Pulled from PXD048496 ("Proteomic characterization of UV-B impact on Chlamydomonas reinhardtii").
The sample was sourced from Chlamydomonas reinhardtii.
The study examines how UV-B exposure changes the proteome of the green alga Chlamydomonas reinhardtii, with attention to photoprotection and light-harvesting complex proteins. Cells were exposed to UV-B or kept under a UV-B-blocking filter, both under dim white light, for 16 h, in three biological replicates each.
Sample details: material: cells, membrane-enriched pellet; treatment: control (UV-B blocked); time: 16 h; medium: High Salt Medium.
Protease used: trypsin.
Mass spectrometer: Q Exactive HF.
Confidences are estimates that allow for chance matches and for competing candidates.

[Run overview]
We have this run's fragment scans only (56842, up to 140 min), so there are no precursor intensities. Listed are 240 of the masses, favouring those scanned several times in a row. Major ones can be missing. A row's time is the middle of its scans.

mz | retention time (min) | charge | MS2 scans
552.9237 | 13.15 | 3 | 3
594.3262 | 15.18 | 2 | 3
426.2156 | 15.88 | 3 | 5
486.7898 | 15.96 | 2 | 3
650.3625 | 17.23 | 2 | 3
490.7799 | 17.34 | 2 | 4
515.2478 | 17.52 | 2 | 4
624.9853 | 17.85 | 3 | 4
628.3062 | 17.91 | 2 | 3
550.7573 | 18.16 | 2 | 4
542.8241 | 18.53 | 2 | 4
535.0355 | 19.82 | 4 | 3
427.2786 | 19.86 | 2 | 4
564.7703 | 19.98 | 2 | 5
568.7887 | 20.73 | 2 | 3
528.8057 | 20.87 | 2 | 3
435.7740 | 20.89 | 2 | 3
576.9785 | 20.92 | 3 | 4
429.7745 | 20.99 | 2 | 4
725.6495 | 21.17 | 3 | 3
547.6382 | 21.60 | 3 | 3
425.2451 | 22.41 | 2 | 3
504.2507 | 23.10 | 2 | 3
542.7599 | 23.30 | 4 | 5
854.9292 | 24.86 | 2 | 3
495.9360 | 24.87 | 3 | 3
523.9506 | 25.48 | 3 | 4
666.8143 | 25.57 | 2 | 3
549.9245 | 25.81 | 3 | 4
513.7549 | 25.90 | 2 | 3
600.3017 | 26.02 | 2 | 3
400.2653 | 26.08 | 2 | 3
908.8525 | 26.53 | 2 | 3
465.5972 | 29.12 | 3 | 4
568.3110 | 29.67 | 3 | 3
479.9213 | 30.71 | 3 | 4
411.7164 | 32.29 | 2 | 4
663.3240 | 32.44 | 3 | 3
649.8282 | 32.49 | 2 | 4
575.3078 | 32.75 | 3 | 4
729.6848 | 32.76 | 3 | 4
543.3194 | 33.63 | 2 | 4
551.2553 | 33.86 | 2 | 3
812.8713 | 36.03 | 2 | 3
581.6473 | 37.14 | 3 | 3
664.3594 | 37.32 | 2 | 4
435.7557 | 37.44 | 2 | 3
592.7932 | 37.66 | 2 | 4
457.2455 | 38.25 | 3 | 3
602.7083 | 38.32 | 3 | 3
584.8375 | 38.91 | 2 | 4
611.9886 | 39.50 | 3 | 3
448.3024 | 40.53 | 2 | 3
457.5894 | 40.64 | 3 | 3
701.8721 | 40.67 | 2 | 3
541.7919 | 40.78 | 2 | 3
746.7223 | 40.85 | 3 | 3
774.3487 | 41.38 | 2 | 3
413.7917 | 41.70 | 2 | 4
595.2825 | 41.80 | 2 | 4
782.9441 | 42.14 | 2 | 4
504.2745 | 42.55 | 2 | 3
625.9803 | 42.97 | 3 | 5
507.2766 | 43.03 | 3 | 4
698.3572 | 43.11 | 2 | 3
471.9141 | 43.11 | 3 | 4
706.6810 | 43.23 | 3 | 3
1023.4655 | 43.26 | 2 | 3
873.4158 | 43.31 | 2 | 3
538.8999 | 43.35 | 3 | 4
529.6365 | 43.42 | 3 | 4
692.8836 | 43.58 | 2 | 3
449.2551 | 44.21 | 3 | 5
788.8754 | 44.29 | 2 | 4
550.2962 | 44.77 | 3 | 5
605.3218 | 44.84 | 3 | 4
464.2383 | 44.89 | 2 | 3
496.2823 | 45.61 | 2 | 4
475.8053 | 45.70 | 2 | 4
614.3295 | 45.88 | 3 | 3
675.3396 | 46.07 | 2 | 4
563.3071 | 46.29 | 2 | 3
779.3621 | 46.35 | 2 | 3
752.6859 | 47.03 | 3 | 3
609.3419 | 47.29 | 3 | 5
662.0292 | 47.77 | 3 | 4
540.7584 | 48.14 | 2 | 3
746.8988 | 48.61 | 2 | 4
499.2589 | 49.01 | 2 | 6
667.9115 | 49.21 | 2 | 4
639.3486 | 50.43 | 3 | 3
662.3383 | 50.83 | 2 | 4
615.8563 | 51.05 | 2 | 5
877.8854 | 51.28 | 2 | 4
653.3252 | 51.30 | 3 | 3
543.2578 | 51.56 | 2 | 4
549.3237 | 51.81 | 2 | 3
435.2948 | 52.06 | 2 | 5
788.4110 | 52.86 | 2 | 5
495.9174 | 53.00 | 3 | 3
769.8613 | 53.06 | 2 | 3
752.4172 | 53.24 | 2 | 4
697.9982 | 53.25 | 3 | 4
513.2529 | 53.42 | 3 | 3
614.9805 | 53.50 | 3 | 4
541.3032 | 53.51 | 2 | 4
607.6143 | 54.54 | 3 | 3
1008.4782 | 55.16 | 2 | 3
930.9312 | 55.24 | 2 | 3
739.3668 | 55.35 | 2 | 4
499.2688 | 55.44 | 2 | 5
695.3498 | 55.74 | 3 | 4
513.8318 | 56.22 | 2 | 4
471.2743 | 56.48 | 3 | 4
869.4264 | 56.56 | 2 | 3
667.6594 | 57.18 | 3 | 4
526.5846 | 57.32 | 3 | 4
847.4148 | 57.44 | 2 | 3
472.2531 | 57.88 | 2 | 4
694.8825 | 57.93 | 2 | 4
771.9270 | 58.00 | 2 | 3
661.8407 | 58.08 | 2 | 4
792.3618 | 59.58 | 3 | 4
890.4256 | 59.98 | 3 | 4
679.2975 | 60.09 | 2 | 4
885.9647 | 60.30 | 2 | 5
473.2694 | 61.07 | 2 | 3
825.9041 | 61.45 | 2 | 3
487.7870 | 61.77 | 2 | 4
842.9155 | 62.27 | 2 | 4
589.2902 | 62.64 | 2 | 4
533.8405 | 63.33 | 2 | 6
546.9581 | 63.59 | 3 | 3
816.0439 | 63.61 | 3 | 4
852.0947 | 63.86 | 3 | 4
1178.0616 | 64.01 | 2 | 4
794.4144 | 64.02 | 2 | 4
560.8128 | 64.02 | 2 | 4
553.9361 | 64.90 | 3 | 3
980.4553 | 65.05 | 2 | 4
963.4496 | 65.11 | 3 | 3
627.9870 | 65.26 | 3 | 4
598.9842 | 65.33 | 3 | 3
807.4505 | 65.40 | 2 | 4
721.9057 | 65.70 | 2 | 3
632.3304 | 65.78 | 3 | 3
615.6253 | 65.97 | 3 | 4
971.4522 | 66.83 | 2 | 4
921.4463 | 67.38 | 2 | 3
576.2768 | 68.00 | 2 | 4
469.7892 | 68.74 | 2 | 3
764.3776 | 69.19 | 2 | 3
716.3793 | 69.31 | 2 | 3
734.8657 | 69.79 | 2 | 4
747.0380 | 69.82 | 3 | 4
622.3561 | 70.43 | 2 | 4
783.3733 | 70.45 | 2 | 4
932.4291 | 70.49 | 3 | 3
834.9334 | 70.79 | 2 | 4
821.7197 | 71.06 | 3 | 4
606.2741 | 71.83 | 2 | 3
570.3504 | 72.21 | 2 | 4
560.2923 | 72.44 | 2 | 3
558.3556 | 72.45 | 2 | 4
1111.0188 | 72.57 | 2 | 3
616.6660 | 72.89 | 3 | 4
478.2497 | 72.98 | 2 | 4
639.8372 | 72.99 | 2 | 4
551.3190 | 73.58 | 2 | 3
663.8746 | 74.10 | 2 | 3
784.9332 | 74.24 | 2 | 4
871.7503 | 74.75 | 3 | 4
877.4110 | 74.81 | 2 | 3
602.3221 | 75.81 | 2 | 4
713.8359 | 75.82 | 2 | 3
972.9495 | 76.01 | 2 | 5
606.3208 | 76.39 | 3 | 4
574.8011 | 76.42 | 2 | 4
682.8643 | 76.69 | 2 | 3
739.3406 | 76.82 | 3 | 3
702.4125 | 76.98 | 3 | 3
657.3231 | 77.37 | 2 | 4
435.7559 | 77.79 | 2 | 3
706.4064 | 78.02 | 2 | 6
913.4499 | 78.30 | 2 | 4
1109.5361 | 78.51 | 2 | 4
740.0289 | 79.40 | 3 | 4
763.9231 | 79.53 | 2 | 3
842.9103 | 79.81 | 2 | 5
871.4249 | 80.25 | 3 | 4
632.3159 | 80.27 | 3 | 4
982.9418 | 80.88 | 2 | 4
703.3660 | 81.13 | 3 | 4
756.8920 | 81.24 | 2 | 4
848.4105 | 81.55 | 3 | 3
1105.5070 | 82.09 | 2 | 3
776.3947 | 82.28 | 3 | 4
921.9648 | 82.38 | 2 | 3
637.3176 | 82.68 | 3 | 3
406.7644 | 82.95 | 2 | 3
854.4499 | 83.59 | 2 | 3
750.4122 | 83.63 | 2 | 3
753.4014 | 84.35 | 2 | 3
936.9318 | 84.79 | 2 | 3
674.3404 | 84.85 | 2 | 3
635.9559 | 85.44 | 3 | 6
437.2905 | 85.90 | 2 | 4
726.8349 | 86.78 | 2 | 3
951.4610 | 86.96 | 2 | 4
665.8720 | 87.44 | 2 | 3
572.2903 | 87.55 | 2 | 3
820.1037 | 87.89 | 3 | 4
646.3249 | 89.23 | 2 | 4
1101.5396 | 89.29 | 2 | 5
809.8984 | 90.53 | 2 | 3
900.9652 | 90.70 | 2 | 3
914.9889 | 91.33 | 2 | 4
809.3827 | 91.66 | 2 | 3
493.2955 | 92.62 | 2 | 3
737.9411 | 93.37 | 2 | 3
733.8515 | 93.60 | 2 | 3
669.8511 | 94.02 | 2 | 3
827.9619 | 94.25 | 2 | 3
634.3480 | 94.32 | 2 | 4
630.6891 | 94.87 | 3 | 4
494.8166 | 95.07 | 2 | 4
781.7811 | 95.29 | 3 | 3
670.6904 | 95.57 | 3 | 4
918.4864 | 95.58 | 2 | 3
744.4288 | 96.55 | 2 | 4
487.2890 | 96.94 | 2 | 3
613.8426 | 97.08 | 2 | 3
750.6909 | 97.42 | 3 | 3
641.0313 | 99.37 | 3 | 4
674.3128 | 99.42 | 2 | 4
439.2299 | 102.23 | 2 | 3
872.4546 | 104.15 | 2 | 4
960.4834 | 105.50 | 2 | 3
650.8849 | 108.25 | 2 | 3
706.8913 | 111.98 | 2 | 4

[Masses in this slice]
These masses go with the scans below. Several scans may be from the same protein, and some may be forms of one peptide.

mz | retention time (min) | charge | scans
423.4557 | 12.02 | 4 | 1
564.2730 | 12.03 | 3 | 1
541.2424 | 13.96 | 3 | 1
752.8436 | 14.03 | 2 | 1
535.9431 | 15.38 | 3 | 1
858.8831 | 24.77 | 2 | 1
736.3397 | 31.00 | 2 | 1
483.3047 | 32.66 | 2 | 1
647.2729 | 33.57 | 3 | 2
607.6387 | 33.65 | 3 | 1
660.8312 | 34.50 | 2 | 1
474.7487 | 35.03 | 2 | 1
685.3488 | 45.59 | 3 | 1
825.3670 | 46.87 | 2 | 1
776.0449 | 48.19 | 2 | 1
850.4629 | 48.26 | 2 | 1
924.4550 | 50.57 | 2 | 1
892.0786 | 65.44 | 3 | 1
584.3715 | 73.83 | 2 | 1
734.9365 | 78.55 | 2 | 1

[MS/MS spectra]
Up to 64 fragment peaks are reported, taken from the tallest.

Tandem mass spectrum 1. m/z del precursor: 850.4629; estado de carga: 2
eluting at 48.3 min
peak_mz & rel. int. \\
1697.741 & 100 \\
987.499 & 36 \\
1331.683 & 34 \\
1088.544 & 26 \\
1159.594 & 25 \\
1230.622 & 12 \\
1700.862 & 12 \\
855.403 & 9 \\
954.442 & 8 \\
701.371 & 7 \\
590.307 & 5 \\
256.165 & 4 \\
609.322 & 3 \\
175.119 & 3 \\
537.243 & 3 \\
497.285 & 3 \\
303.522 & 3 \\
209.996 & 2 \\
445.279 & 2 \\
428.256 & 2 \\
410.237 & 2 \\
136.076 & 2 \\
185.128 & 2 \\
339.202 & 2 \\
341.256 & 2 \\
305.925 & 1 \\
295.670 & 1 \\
Proposed sequence: LAAITAATPTSELGLDR - near certain, 99%
From: RNA helicase (CHLRE_02g118300v5, A8JGT1)
Fragment ions:
ion	m/z
y1	175.12
y9	987.50
y10	1088.54
y11	1159.59
y12	1230.62
y13	1331.68
b2	185.13
b3	256.17

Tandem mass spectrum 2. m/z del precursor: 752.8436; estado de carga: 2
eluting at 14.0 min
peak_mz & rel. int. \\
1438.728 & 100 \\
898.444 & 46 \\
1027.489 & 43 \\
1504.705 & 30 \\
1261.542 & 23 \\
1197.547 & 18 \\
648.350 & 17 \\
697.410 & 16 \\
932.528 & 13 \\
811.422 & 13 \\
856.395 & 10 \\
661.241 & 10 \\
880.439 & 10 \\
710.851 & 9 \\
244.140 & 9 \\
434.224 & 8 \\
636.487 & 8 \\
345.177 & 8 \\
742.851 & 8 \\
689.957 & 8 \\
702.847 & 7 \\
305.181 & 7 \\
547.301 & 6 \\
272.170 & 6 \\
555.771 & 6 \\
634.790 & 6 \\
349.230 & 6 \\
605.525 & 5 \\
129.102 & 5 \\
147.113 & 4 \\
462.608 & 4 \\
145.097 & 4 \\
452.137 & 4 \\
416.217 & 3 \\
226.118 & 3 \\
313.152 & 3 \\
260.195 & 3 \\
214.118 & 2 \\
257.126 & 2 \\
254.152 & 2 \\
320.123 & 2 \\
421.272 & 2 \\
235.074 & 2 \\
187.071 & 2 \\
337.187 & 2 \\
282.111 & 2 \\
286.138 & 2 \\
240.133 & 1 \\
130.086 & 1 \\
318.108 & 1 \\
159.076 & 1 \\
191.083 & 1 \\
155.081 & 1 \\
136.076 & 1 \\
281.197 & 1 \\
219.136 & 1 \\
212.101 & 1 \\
Proposed sequence: TAASM[+15.9949]ESYTLEGTK - near certain, 99%
From: Uncharacterized protein (CHLRE_01g051500v5, A8HNG8)
Fragment ions:
ion	m/z
y1	147.11
y3	305.18
y4	434.22
y5	547.30
y6	648.35
y7	811.42
y8	898.44
y9	1027.49
y11	1261.54
y1-H2O	129.10
y1-NH3	130.09
y4-H2O	416.22
y8-H2O	880.44
b2-H2O	155.08
b3-H2O	226.12
b4-H2O	313.15
a2	145.10
imm. Y	136.08

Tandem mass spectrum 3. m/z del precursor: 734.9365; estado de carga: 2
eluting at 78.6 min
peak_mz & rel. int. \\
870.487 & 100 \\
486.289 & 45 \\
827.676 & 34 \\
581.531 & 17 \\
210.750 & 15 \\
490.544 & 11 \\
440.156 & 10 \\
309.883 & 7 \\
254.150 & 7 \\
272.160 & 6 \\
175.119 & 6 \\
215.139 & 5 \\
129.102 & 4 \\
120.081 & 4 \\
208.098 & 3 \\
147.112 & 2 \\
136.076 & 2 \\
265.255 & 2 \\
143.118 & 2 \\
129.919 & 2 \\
Proposed sequence: GITLTLPSSLPELK - very likely, 90%
From: RNA helicase (CHLRE_02g118300v5, A8JGT1)
Fragment ions:
ion	m/z
y1	147.11
b3	272.16
b5	486.29
b9	870.49
y1-H2O	129.10
b3-H2O	254.15
a2	143.12
int IT	215.14

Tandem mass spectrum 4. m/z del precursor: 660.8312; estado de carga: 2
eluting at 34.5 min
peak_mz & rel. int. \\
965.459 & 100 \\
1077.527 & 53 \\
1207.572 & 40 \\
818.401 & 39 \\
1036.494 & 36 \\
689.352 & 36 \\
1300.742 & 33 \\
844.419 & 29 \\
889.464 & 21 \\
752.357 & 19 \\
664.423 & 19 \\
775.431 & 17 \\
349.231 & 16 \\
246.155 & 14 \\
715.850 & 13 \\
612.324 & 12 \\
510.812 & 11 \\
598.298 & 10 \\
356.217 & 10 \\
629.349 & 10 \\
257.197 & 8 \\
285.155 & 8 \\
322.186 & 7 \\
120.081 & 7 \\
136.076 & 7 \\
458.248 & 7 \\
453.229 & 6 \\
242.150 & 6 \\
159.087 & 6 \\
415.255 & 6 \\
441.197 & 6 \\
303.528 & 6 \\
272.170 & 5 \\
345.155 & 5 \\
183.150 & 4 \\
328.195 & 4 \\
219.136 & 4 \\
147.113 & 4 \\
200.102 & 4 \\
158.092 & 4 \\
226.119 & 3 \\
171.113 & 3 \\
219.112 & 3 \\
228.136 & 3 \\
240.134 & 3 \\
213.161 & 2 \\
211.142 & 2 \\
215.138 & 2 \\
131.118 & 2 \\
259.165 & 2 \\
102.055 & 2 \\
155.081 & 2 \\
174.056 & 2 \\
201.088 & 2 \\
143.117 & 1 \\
Proposed sequence: IGNAFENLTDAR - near certain, 99%
From: a variant or close relative of Mitogen-activated protein kinase (CHLRE_12g508900v5, A8IKD6)
Fragment ions:
ion	m/z
y2	246.16
y6	689.35
y7	818.40
y8	965.46
y9	1036.49
y11	1207.57
b2	171.11
b3	285.16
y1-NH3	158.09
a2	143.12
int LT	215.14
int AF	219.11
imm. E	102.06
imm. F	120.08

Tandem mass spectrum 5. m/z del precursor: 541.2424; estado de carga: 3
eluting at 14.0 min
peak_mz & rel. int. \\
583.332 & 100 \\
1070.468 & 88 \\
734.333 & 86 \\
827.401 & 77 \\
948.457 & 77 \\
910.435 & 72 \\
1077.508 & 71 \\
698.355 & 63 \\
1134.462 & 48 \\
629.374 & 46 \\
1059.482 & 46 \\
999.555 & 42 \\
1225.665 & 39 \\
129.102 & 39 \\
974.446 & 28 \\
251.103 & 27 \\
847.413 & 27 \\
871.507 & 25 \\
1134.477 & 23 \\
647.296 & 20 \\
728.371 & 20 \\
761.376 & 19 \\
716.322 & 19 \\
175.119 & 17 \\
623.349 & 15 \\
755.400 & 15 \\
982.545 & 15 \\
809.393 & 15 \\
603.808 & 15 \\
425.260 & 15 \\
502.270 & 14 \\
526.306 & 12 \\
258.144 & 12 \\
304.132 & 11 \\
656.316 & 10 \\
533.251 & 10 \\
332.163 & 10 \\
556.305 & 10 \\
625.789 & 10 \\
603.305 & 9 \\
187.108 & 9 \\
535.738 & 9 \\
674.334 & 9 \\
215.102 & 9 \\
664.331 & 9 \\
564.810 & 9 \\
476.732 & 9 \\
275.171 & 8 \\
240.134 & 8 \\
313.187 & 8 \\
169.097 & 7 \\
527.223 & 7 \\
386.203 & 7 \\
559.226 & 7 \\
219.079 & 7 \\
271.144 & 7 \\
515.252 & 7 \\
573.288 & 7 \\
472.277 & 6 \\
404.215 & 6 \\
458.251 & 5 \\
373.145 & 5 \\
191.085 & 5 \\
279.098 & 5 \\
Proposed sequence: GVM[+15.9949]ALC[+57.0215]M[+15.9949]EDGTLHR - near certain, 99%
From: Succinate dehydrogenase [ubiquinone] flavoprotein subunit, mitochondrial (CHLRE_14g619133v5, A8HP06)
Fragment ions:
ion	m/z
y1	175.12
y3	425.26
y4	526.31
y5	583.33
y6	698.36
y7	827.40
y8	974.45
y9	1134.46
b3	304.13
y7-H2O	809.39
y8-CH4SO	910.44
y9-CH4SO	1070.47
y9-NH3(2+)	559.23
b3-CH4SO	240.13
a2	129.10
int M[+15.9949]AL	332.16

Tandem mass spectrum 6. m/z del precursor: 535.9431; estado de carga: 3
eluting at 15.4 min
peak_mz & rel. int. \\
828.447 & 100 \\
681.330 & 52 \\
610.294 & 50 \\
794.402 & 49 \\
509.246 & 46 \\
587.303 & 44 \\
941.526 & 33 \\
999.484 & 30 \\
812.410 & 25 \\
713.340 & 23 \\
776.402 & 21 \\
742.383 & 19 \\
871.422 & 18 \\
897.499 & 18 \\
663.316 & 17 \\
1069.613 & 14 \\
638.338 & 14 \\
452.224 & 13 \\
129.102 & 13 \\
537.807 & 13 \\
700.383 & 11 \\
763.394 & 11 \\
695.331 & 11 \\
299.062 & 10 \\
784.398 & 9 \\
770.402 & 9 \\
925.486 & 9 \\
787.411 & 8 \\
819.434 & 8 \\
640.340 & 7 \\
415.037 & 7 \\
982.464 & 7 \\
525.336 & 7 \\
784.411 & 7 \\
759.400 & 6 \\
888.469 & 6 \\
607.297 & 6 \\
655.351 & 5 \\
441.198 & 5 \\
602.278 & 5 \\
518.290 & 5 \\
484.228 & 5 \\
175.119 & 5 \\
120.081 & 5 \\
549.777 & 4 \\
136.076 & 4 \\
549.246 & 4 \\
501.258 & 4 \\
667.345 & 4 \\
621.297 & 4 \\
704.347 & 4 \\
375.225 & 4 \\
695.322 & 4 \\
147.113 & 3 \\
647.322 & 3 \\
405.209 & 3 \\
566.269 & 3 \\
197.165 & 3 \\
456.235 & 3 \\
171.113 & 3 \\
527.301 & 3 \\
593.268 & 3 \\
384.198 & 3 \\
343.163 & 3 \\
Proposed sequence: FQAHQTVLATGGYGR - near certain, 99%
From: Succinate dehydrogenase [ubiquinone] flavoprotein subunit, mitochondrial (CHLRE_14g619133v5, A8HP06)
Fragment ions:
ion	m/z
y1	175.12
y4	452.22
y5	509.25
y6	610.29
y7	681.33
b4	484.23
b6	713.34
b7	812.41
b8	925.49
y6-NH3	593.27
y7-H2O	663.32
y8-H2O	776.40
b6-H2O	695.32
a4	456.24
a7	784.41
a8	897.50
imm. F	120.08
imm. Y	136.08
Apparently also in the isolation window: KIGALPDVEK/2 at m/z 535.32, with y1 147.11, y3 375.23, y5 587.30, y6 700.38, y8 828.45, y9 941.53

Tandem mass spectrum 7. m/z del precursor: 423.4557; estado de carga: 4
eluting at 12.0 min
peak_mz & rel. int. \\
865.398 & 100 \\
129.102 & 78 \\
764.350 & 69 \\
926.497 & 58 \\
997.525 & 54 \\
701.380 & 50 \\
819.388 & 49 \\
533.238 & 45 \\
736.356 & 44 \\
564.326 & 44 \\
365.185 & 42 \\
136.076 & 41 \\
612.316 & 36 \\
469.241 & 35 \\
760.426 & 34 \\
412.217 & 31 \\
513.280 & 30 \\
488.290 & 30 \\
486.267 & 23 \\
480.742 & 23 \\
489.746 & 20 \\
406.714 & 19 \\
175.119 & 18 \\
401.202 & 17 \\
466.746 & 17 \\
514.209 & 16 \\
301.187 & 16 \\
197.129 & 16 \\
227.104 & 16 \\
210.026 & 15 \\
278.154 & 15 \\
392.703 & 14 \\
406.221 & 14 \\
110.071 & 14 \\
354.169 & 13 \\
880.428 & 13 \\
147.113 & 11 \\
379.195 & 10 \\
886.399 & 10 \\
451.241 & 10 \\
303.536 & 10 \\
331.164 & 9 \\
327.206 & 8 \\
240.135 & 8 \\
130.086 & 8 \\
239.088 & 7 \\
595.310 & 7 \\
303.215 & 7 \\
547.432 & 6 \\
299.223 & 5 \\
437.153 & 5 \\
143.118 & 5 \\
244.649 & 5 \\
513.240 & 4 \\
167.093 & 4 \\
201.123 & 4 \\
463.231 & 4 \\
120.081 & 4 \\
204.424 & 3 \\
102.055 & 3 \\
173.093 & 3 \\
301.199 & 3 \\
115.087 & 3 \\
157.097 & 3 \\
Proposed sequence: TGHAM[+15.9949]LHTLYGQAM[+15.9949]K - very likely, 90%
From: Succinate dehydrogenase [ubiquinone] flavoprotein subunit, mitochondrial (CHLRE_14g619133v5, A8HP06)
Fragment ions:
ion	m/z
y1	147.11
y3	365.19
b5	514.21
b7	764.35
b8	865.40
b9(2+)	489.75
y1-H2O	129.10
y1-NH3	130.09
y3-CH4SO	301.19
y5-CH4SO	486.27
y5-NH3	533.24
b9-H2O(2+)	480.74
a7	736.36
imm. H	110.07
imm. Y	136.08

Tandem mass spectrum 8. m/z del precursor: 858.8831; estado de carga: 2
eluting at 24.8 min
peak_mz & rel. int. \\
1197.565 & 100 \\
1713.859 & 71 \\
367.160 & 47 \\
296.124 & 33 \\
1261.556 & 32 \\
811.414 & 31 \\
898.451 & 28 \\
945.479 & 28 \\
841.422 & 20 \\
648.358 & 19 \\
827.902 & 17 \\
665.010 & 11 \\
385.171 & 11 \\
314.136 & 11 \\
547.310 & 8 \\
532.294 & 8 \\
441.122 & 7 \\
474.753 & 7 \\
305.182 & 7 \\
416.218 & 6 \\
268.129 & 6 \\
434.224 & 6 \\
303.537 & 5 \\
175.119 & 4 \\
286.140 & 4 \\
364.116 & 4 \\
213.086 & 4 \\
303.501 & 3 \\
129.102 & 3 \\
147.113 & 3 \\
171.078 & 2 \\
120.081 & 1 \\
Relative to scan 2, the neutral mass is about 212.08 Da heavier. The peaks in common include that scan's y1, y3, y4, y5, y6, y7, y8 and y11.
Proposed sequence: [+27.9949]-SPTAASM[+15.9949]ESYTLEGTK - very likely, 85%
From: Uncharacterized protein (CHLRE_01g051500v5, A8HNG8)
Fragment ions:
ion	m/z
y1	147.11
y3	305.18
y4	434.22
y5	547.31
y6	648.36
y7	811.41
y8	898.45
y11	1261.56
b2	213.09
b3	314.14
b4	385.17
y1-H2O	129.10
y4-H2O	416.22
y11-CH4SO	1197.57
b3-H2O	296.12
b4-H2O	367.16
a3	286.14
int SM[+15.9949]E	364.12

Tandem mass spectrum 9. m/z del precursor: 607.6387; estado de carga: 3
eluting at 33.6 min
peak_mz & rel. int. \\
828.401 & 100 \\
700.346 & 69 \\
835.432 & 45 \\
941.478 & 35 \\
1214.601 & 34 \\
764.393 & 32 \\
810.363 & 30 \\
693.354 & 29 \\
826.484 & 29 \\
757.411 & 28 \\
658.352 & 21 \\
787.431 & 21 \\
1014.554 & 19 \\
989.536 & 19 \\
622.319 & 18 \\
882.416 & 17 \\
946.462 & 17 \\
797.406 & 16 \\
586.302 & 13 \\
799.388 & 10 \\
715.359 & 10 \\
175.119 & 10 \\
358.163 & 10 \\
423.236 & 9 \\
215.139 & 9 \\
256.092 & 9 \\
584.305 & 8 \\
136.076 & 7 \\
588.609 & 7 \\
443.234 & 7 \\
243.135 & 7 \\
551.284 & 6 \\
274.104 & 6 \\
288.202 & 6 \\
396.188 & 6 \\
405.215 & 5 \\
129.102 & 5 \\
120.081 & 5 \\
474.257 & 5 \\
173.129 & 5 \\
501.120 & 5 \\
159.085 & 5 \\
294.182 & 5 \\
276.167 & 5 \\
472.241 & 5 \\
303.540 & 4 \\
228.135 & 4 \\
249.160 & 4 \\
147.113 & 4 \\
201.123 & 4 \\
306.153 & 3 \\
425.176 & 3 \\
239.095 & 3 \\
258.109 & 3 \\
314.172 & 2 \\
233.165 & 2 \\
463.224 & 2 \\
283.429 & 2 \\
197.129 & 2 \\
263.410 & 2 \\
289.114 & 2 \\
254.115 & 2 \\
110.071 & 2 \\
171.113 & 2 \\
Proposed sequence: IEDLSAQTQAAAAEQFK - near certain, 99%
From: NAC-A/B domain-containing protein (CHLRE_15g635600v5, A0A2K3CWF7)
Fragment ions:
ion	m/z
y1	147.11
y2	294.18
y4	551.28
y5	622.32
y6	693.35
y7	764.39
y8	835.43
b2	243.14
b3	358.16
y1-H2O	129.10
y3-NH3	405.22
y9-NH3	946.46
a2	215.14
imm. F	120.08
Apparently also in the isolation window: GSELQNYFTR/2 at m/z 607.79, with y1 175.12, b3 274.10, y2 276.17, y3 423.24, y4 586.30, y5 700.35, y6 828.40

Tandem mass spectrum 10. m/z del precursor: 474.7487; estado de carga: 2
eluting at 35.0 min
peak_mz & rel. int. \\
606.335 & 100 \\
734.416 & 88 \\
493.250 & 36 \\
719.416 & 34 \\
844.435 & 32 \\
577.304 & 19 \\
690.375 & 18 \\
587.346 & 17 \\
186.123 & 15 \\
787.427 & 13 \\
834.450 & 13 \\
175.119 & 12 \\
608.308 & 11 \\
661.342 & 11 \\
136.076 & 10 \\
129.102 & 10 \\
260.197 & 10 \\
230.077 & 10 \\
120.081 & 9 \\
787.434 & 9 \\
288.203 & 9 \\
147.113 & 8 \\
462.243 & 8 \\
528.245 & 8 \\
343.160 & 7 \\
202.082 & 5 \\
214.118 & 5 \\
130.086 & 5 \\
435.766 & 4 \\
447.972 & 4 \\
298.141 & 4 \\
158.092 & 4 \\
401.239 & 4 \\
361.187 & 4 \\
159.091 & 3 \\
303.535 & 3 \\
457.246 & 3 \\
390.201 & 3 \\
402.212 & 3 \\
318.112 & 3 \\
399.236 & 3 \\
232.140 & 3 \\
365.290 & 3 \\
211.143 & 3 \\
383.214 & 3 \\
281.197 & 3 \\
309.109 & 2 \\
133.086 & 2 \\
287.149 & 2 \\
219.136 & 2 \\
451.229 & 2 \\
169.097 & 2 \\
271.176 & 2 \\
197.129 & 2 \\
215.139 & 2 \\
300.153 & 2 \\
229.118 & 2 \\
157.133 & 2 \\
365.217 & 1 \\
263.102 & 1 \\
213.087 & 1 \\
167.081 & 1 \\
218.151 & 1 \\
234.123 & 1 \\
Proposed sequence: NDILNFGR - near certain, 99%
From: Uncharacterized protein (CHLRE_09g390604v5, A0A2K3DDJ6)
Fragment ions:
ion	m/z
y1	175.12
y2	232.14
y4	493.25
y5	606.34
y6	719.42
y7	834.45
b2	230.08
b3	343.16
y1-NH3	158.09
a2	202.08
imm. F	120.08

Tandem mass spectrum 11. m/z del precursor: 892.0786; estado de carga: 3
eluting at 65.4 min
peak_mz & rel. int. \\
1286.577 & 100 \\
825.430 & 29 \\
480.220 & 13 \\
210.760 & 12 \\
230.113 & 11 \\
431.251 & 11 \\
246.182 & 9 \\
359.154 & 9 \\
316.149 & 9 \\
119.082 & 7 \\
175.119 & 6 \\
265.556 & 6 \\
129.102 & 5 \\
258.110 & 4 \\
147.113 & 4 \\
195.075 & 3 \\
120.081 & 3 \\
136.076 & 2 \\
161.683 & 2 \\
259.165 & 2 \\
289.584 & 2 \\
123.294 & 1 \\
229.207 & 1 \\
Proposed sequence: TQESLEEGC[+57.0215]KLIDETM[+15.9949]ASFQDVK - toss-up, 60%
From: Succinate dehydrogenase [ubiquinone] flavoprotein subunit, mitochondrial (CHLRE_14g619133v5, A8HP06), if the peptide is right
Fragment ions:
ion	m/z
y1	147.11
y2	246.18
y11	1286.58
b2	230.11
b3	359.15
y1-H2O	129.10
int QE	258.11
imm. F	120.08

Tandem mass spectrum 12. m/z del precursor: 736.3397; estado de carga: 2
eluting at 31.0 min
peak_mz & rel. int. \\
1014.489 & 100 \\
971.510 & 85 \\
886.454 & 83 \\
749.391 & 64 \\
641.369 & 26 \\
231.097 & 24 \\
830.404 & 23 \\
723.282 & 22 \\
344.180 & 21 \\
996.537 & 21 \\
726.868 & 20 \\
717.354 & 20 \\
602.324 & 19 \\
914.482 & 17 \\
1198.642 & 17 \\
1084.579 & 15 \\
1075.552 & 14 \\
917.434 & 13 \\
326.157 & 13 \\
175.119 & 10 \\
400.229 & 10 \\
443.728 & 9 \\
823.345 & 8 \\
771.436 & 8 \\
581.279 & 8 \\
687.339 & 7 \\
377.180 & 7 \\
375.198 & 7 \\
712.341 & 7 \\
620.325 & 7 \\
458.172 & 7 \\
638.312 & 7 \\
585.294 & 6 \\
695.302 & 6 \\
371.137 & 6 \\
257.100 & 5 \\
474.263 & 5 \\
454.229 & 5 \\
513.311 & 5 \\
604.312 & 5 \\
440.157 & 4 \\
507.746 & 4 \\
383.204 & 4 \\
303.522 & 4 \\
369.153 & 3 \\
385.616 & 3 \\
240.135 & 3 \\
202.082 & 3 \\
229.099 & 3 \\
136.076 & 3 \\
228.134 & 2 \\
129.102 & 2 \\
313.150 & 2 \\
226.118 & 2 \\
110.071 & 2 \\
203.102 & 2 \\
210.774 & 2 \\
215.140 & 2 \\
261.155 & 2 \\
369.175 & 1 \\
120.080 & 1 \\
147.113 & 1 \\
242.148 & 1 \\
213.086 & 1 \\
Proposed sequence: C[+39.9949]LNSQHFQVAER - likely, 75%
From: Serine/threonine protein phosphatase 2A regulatory subunit (CHLRE_13g567800v5, A8HS05), if the peptide is right
Fragment ions:
ion	m/z
y1	175.12
y3	375.20
y4	474.26
y5	602.32
y6	749.39
y7	886.45
y7(2+)	443.73
b3	371.14
b4	458.17
b6	723.28
y5-NH3	585.29
b4-H2O	440.16
a2	229.10
imm. H	110.07
imm. F	120.08

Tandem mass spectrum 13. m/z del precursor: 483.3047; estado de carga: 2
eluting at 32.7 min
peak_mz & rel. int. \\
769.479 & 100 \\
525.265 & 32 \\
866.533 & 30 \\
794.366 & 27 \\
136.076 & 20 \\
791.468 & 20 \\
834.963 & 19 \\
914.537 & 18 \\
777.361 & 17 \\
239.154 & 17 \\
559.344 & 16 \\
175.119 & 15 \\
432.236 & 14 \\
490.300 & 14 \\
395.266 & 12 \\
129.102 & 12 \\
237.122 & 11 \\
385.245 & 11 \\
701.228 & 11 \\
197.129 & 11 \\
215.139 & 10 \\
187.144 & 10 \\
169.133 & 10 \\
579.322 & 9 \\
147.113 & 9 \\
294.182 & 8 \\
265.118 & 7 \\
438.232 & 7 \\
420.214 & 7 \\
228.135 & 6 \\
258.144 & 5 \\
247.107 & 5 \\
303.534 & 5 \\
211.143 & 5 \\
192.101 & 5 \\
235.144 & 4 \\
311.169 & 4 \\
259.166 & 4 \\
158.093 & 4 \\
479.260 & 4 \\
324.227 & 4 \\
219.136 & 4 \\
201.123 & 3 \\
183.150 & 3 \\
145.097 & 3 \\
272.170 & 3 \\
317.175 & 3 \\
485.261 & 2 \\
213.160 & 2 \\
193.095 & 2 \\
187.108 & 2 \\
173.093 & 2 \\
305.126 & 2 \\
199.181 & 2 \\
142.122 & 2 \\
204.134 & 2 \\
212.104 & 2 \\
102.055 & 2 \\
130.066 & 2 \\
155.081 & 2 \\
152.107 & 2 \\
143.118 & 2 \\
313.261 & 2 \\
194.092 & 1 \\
Proposed sequence: VPPLLAVEK - near certain, 99%
From: SPOC domain-containing protein (CHLRE_03g155850v5, A0A2K3DW05)
Fragment ions:
ion	m/z
y1	147.11
y5	559.34
y7	769.48
y7(2+)	385.25
y8	866.53
b2	197.13
b3	294.18
y1-H2O	129.10
y2-H2O	258.14
a2	169.13
int PLL	324.23
int PLLA	395.27
imm. E	102.06

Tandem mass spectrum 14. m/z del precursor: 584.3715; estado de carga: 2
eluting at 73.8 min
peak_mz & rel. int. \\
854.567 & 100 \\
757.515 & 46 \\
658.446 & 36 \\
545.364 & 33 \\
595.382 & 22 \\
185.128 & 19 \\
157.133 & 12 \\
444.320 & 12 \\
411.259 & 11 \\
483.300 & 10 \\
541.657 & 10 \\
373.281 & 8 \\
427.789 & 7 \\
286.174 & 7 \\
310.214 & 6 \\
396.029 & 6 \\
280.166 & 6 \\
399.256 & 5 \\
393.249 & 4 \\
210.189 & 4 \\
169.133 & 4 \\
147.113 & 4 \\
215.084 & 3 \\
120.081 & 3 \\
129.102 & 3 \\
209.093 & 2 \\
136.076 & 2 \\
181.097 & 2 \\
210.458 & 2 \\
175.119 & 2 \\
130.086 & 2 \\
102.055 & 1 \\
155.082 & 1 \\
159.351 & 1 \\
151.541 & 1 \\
Proposed sequence: LAEPVLTALLK - near certain, 99%
From: Serine/threonine protein phosphatase 2A regulatory subunit (CHLRE_13g567800v5, A8HS05)
Fragment ions:
ion	m/z
y1	147.11
y3	373.28
y4	444.32
y5	545.36
y6	658.45
y7	757.52
y8	854.57
y8(2+)	427.79
b2	185.13
y1-H2O	129.10
y1-NH3	130.09
y9-H2O(2+)	483.30
a2	157.13
a3	286.17
int PVL	310.21
int PVLT	411.26
int PVLTAL	595.38
imm. E	102.06

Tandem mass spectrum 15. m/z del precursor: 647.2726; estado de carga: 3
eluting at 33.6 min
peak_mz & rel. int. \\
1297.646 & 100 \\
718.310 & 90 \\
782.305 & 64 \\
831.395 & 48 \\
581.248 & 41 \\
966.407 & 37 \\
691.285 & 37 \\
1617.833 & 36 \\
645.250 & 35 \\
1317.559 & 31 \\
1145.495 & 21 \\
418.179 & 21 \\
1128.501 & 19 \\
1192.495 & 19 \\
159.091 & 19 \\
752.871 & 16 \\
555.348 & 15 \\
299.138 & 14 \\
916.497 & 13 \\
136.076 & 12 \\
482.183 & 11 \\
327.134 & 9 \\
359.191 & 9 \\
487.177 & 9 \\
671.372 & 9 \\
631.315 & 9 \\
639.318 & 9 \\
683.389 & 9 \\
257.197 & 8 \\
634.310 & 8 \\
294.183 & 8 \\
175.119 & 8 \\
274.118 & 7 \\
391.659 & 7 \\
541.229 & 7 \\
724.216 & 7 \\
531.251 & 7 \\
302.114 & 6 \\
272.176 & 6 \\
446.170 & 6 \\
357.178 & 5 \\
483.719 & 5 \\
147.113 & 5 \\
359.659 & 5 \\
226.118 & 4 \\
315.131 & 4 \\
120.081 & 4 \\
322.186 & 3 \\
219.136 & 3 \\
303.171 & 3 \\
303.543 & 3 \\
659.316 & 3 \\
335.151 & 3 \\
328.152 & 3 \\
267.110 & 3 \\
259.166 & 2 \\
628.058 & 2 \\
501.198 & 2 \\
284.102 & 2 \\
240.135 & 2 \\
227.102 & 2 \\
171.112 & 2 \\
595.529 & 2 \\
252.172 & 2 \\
Proposed sequence: GSDWLGDQDAIHYM[+15.9949]C[+57.0215]R - near certain, 99%
From: Succinate dehydrogenase [ubiquinone] flavoprotein subunit, mitochondrial (CHLRE_14g619133v5, A8HP06)
Fragment ions:
ion	m/z
y1	175.12
y2	335.15
y3	482.18
y4	645.25
y5	782.31
y5(2+)	391.66
y7(2+)	483.72
y8(2+)	541.23
y11(2+)	691.29
b4	446.17
y4-CH4SO	581.25
y5-CH4SO	718.31
y5-CH4SO(2+)	359.66
y6-CH4SO	831.40
y9-NH3	1192.50
y11-CH4SO	1317.56
int QDA	315.13
int AIH	322.19
imm. Y	136.08
imm. W	159.09

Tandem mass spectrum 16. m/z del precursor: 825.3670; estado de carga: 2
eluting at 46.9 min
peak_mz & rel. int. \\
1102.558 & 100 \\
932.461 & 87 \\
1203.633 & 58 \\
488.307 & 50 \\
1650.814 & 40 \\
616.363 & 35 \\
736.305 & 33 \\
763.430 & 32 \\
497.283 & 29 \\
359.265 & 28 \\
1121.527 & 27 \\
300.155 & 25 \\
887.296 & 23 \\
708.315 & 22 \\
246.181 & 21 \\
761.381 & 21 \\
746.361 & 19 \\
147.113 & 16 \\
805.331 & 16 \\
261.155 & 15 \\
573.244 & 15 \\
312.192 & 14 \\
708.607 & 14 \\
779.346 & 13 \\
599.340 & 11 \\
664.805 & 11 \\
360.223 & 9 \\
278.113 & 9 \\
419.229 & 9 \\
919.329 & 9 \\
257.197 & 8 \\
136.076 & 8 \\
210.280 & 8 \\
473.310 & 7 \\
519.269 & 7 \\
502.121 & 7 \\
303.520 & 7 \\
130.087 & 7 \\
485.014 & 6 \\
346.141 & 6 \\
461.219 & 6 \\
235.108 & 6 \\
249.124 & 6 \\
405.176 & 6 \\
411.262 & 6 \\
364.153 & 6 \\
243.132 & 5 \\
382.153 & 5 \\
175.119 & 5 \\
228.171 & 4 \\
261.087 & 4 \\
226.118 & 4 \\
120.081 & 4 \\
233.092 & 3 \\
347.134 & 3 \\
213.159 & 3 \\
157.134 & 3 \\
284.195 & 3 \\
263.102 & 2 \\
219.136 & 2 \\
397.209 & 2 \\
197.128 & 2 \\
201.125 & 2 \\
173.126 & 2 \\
Proposed sequence: unidentified

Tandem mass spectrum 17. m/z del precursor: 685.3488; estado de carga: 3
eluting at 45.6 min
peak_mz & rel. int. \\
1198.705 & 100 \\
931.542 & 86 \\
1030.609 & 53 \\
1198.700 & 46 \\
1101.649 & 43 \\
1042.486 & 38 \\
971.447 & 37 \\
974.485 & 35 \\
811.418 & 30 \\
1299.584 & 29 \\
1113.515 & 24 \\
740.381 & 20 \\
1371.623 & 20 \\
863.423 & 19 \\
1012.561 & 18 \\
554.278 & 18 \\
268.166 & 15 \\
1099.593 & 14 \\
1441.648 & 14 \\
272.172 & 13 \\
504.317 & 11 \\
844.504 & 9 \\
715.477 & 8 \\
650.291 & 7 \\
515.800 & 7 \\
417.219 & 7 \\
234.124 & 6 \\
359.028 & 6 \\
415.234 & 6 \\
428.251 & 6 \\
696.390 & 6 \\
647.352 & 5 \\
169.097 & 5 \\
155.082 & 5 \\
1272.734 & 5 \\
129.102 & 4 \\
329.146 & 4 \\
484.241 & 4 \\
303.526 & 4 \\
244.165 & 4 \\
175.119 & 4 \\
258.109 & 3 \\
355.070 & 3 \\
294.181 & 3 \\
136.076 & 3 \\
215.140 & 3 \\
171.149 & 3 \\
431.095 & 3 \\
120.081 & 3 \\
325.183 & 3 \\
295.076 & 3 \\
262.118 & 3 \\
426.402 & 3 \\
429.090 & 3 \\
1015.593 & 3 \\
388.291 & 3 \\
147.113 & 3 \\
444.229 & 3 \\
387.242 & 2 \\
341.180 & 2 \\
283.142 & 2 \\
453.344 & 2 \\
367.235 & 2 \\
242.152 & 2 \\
Proposed sequence: VVPGLFAAGEAAC[+57.0215]ASVHGANR - near certain, 99%
From: Succinate dehydrogenase [ubiquinone] flavoprotein subunit, mitochondrial (CHLRE_14g619133v5, A8HP06)
Fragment ions:
ion	m/z
y1	175.12
y4	417.22
y5	554.28
y7	740.38
y8	811.42
y9	971.45
y10	1042.49
y11	1113.52
y13	1299.58
y13(2+)	650.29
y15	1441.65
a2	171.15
int AGE	258.11
int PGL	268.17
int AAGE	329.15
int VPGL	367.24
int PGLF	415.23
imm. F	120.08
Apparently also in the isolation window: ATPAVSEIVDKLK/2 at m/z 685.90, with y1 147.11, b4 341.18, y3 388.29, y8 931.54, y9 1030.61, y10 1101.65, y11 1198.71

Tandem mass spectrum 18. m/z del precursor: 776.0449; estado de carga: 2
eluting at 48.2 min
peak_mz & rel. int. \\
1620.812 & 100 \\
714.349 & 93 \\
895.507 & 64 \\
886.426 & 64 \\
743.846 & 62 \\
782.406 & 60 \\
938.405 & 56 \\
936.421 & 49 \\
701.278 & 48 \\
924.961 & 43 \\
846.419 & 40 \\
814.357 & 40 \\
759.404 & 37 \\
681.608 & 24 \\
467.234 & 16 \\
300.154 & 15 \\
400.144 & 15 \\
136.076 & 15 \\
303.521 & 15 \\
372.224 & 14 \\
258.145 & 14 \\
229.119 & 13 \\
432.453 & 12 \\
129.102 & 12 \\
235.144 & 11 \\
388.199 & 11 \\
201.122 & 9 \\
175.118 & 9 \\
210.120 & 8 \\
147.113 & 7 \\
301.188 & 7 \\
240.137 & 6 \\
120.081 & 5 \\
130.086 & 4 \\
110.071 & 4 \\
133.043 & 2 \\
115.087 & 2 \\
Proposed sequence: no peptide assigned

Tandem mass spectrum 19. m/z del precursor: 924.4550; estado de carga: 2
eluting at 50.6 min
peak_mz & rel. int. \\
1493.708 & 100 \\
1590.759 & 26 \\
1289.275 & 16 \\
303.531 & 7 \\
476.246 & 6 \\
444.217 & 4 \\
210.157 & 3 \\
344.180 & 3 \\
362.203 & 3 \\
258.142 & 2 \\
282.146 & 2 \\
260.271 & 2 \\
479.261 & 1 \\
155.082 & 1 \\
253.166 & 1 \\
Proposed sequence: SLGPPSEDDLTFINSQK - very likely, 90%
From: a variant or close relative of Mitogen-activated protein kinase (CHLRE_12g508900v5, A8IKD6)
Fragment ions:
ion	m/z
y3	362.20
y4	476.25
y13	1493.71
y14	1590.76
b3	258.14
int GP	155.08
int PPS	282.15

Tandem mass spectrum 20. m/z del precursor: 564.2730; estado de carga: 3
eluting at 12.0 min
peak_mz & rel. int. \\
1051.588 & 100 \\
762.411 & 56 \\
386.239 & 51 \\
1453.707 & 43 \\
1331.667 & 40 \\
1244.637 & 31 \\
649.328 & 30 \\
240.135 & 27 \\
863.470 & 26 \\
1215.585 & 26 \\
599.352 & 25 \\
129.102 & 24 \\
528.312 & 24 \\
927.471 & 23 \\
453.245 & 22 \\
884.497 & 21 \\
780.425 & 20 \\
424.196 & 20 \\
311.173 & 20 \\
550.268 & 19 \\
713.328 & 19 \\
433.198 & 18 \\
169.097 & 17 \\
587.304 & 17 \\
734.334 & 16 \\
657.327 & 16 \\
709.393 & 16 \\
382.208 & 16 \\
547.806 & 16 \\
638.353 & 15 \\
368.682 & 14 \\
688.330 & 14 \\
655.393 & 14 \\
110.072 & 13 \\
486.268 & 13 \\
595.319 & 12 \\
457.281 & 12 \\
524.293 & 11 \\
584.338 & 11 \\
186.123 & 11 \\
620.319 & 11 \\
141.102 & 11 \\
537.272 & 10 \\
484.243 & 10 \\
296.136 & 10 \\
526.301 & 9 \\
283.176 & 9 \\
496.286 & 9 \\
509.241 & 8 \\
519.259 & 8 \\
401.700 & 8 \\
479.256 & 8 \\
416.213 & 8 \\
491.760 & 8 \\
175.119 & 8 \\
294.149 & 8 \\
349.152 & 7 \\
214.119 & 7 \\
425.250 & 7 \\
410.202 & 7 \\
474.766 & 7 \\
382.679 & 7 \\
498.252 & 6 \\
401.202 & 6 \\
Proposed sequence: TGHAM[+15.9949]LHTLYGQAM[+15.9949]K - very likely, 90%
From: Succinate dehydrogenase [ubiquinone] flavoprotein subunit, mitochondrial (CHLRE_14g619133v5, A8HP06)
Fragment ions:
ion	m/z
y2	294.15
y5	550.27
y6	713.33
y8	927.47
b3	296.14
b7(2+)	382.68
b8(2+)	433.20
y1-H2O	129.10
y5-CH4SO	486.27
y6-CH4SO	649.33
y7-CH4SO	762.41
y8-CH4SO	863.47
b8-H2O(2+)	424.20
imm. H	110.07

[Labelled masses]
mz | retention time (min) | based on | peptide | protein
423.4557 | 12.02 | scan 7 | TGHAM[+15.9949]LHTLYGQAM[+15.9949]K | Succinate dehydrogenase [ubiquinone] flavoprotein subunit, mitochondrial (A8HP06)
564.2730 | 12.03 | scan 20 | TGHAM[+15.9949]LHTLYGQAM[+15.9949]K | Succinate dehydrogenase [ubiquinone] flavoprotein subunit, mitochondrial (A8HP06)
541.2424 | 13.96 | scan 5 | GVM[+15.9949]ALC[+57.0215]M[+15.9949]EDGTLHR | Succinate dehydrogenase [ubiquinone] flavoprotein subunit, mitochondrial (A8HP06)
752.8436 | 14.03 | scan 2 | TAASM[+15.9949]ESYTLEGTK | Uncharacterized protein (A8HNG8)
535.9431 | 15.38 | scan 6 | FQAHQTVLATGGYGR | Succinate dehydrogenase [ubiquinone] flavoprotein subunit, mitochondrial (A8HP06)
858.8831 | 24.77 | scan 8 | [+27.9949]-SPTAASM[+15.9949]ESYTLEGTK | Uncharacterized protein (A8HNG8)
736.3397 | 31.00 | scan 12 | C[+39.9949]LNSQHFQVAER (uncertain) | Serine/threonine protein phosphatase 2A regulatory subunit (A8HS05), if the peptide is right
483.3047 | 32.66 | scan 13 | VPPLLAVEK | SPOC domain-containing protein (A0A2K3DW05)
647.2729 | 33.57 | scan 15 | GSDWLGDQDAIHYM[+15.9949]C[+57.0215]R | Succinate dehydrogenase [ubiquinone] flavoprotein subunit, mitochondrial (A8HP06)
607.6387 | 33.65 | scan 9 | IEDLSAQTQAAAAEQFK | NAC-A/B domain-containing protein (A0A2K3CWF7)
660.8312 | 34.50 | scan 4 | IGNAFENLTDAR | a variant or close relative of Mitogen-activated protein kinase (A8IKD6)
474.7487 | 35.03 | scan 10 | NDILNFGR | Uncharacterized protein (A0A2K3DDJ6)
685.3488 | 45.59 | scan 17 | VVPGLFAAGEAAC[+57.0215]ASVHGANR | Succinate dehydrogenase [ubiquinone] flavoprotein subunit, mitochondrial (A8HP06)
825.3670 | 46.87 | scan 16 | no label | -
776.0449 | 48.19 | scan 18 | no label | -
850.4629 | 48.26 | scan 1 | LAAITAATPTSELGLDR | RNA helicase (A8JGT1)
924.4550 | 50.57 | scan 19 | SLGPPSEDDLTFINSQK | a variant or close relative of Mitogen-activated protein kinase (A8IKD6)
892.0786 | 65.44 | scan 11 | TQESLEEGC[+57.0215]KLIDETM[+15.9949]ASFQDVK (uncertain) | Succinate dehydrogenase [ubiquinone] flavoprotein subunit, mitochondrial (A8HP06), if the peptide is right
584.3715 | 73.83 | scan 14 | LAEPVLTALLK | Serine/threonine protein phosphatase 2A regulatory subunit (A8HS05)
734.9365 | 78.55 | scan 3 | GITLTLPSSLPELK | RNA helicase (A8JGT1)

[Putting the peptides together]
- Scans 1 and 3: 2 peptides of RNA helicase (CHLRE_02g118300v5, A8JGT1). These scans cover residues 92-108 and 632-645 of its 737 residues.
- Scans 2 and 8: 2 peptides of Uncharacterized protein (CHLRE_01g051500v5, A8HNG8). These scans cover residues 76-91 of its 117 residues.
- Scans 4 and 19: 2 peptides of Mitogen-activated protein kinase (CHLRE_12g508900v5, A8IKD6) or of its close relatives.
- Scans 5, 6, 7, 15, 17 and 20: 5 peptides of Succinate dehydrogenase [ubiquinone] flavoprotein subunit, mitochondrial (CHLRE_14g619133v5, A8HP06). These scans cover residues 116-131, 183-197, 221-249 and 420-440 of its 635 residues. Scan 11 may belong here too.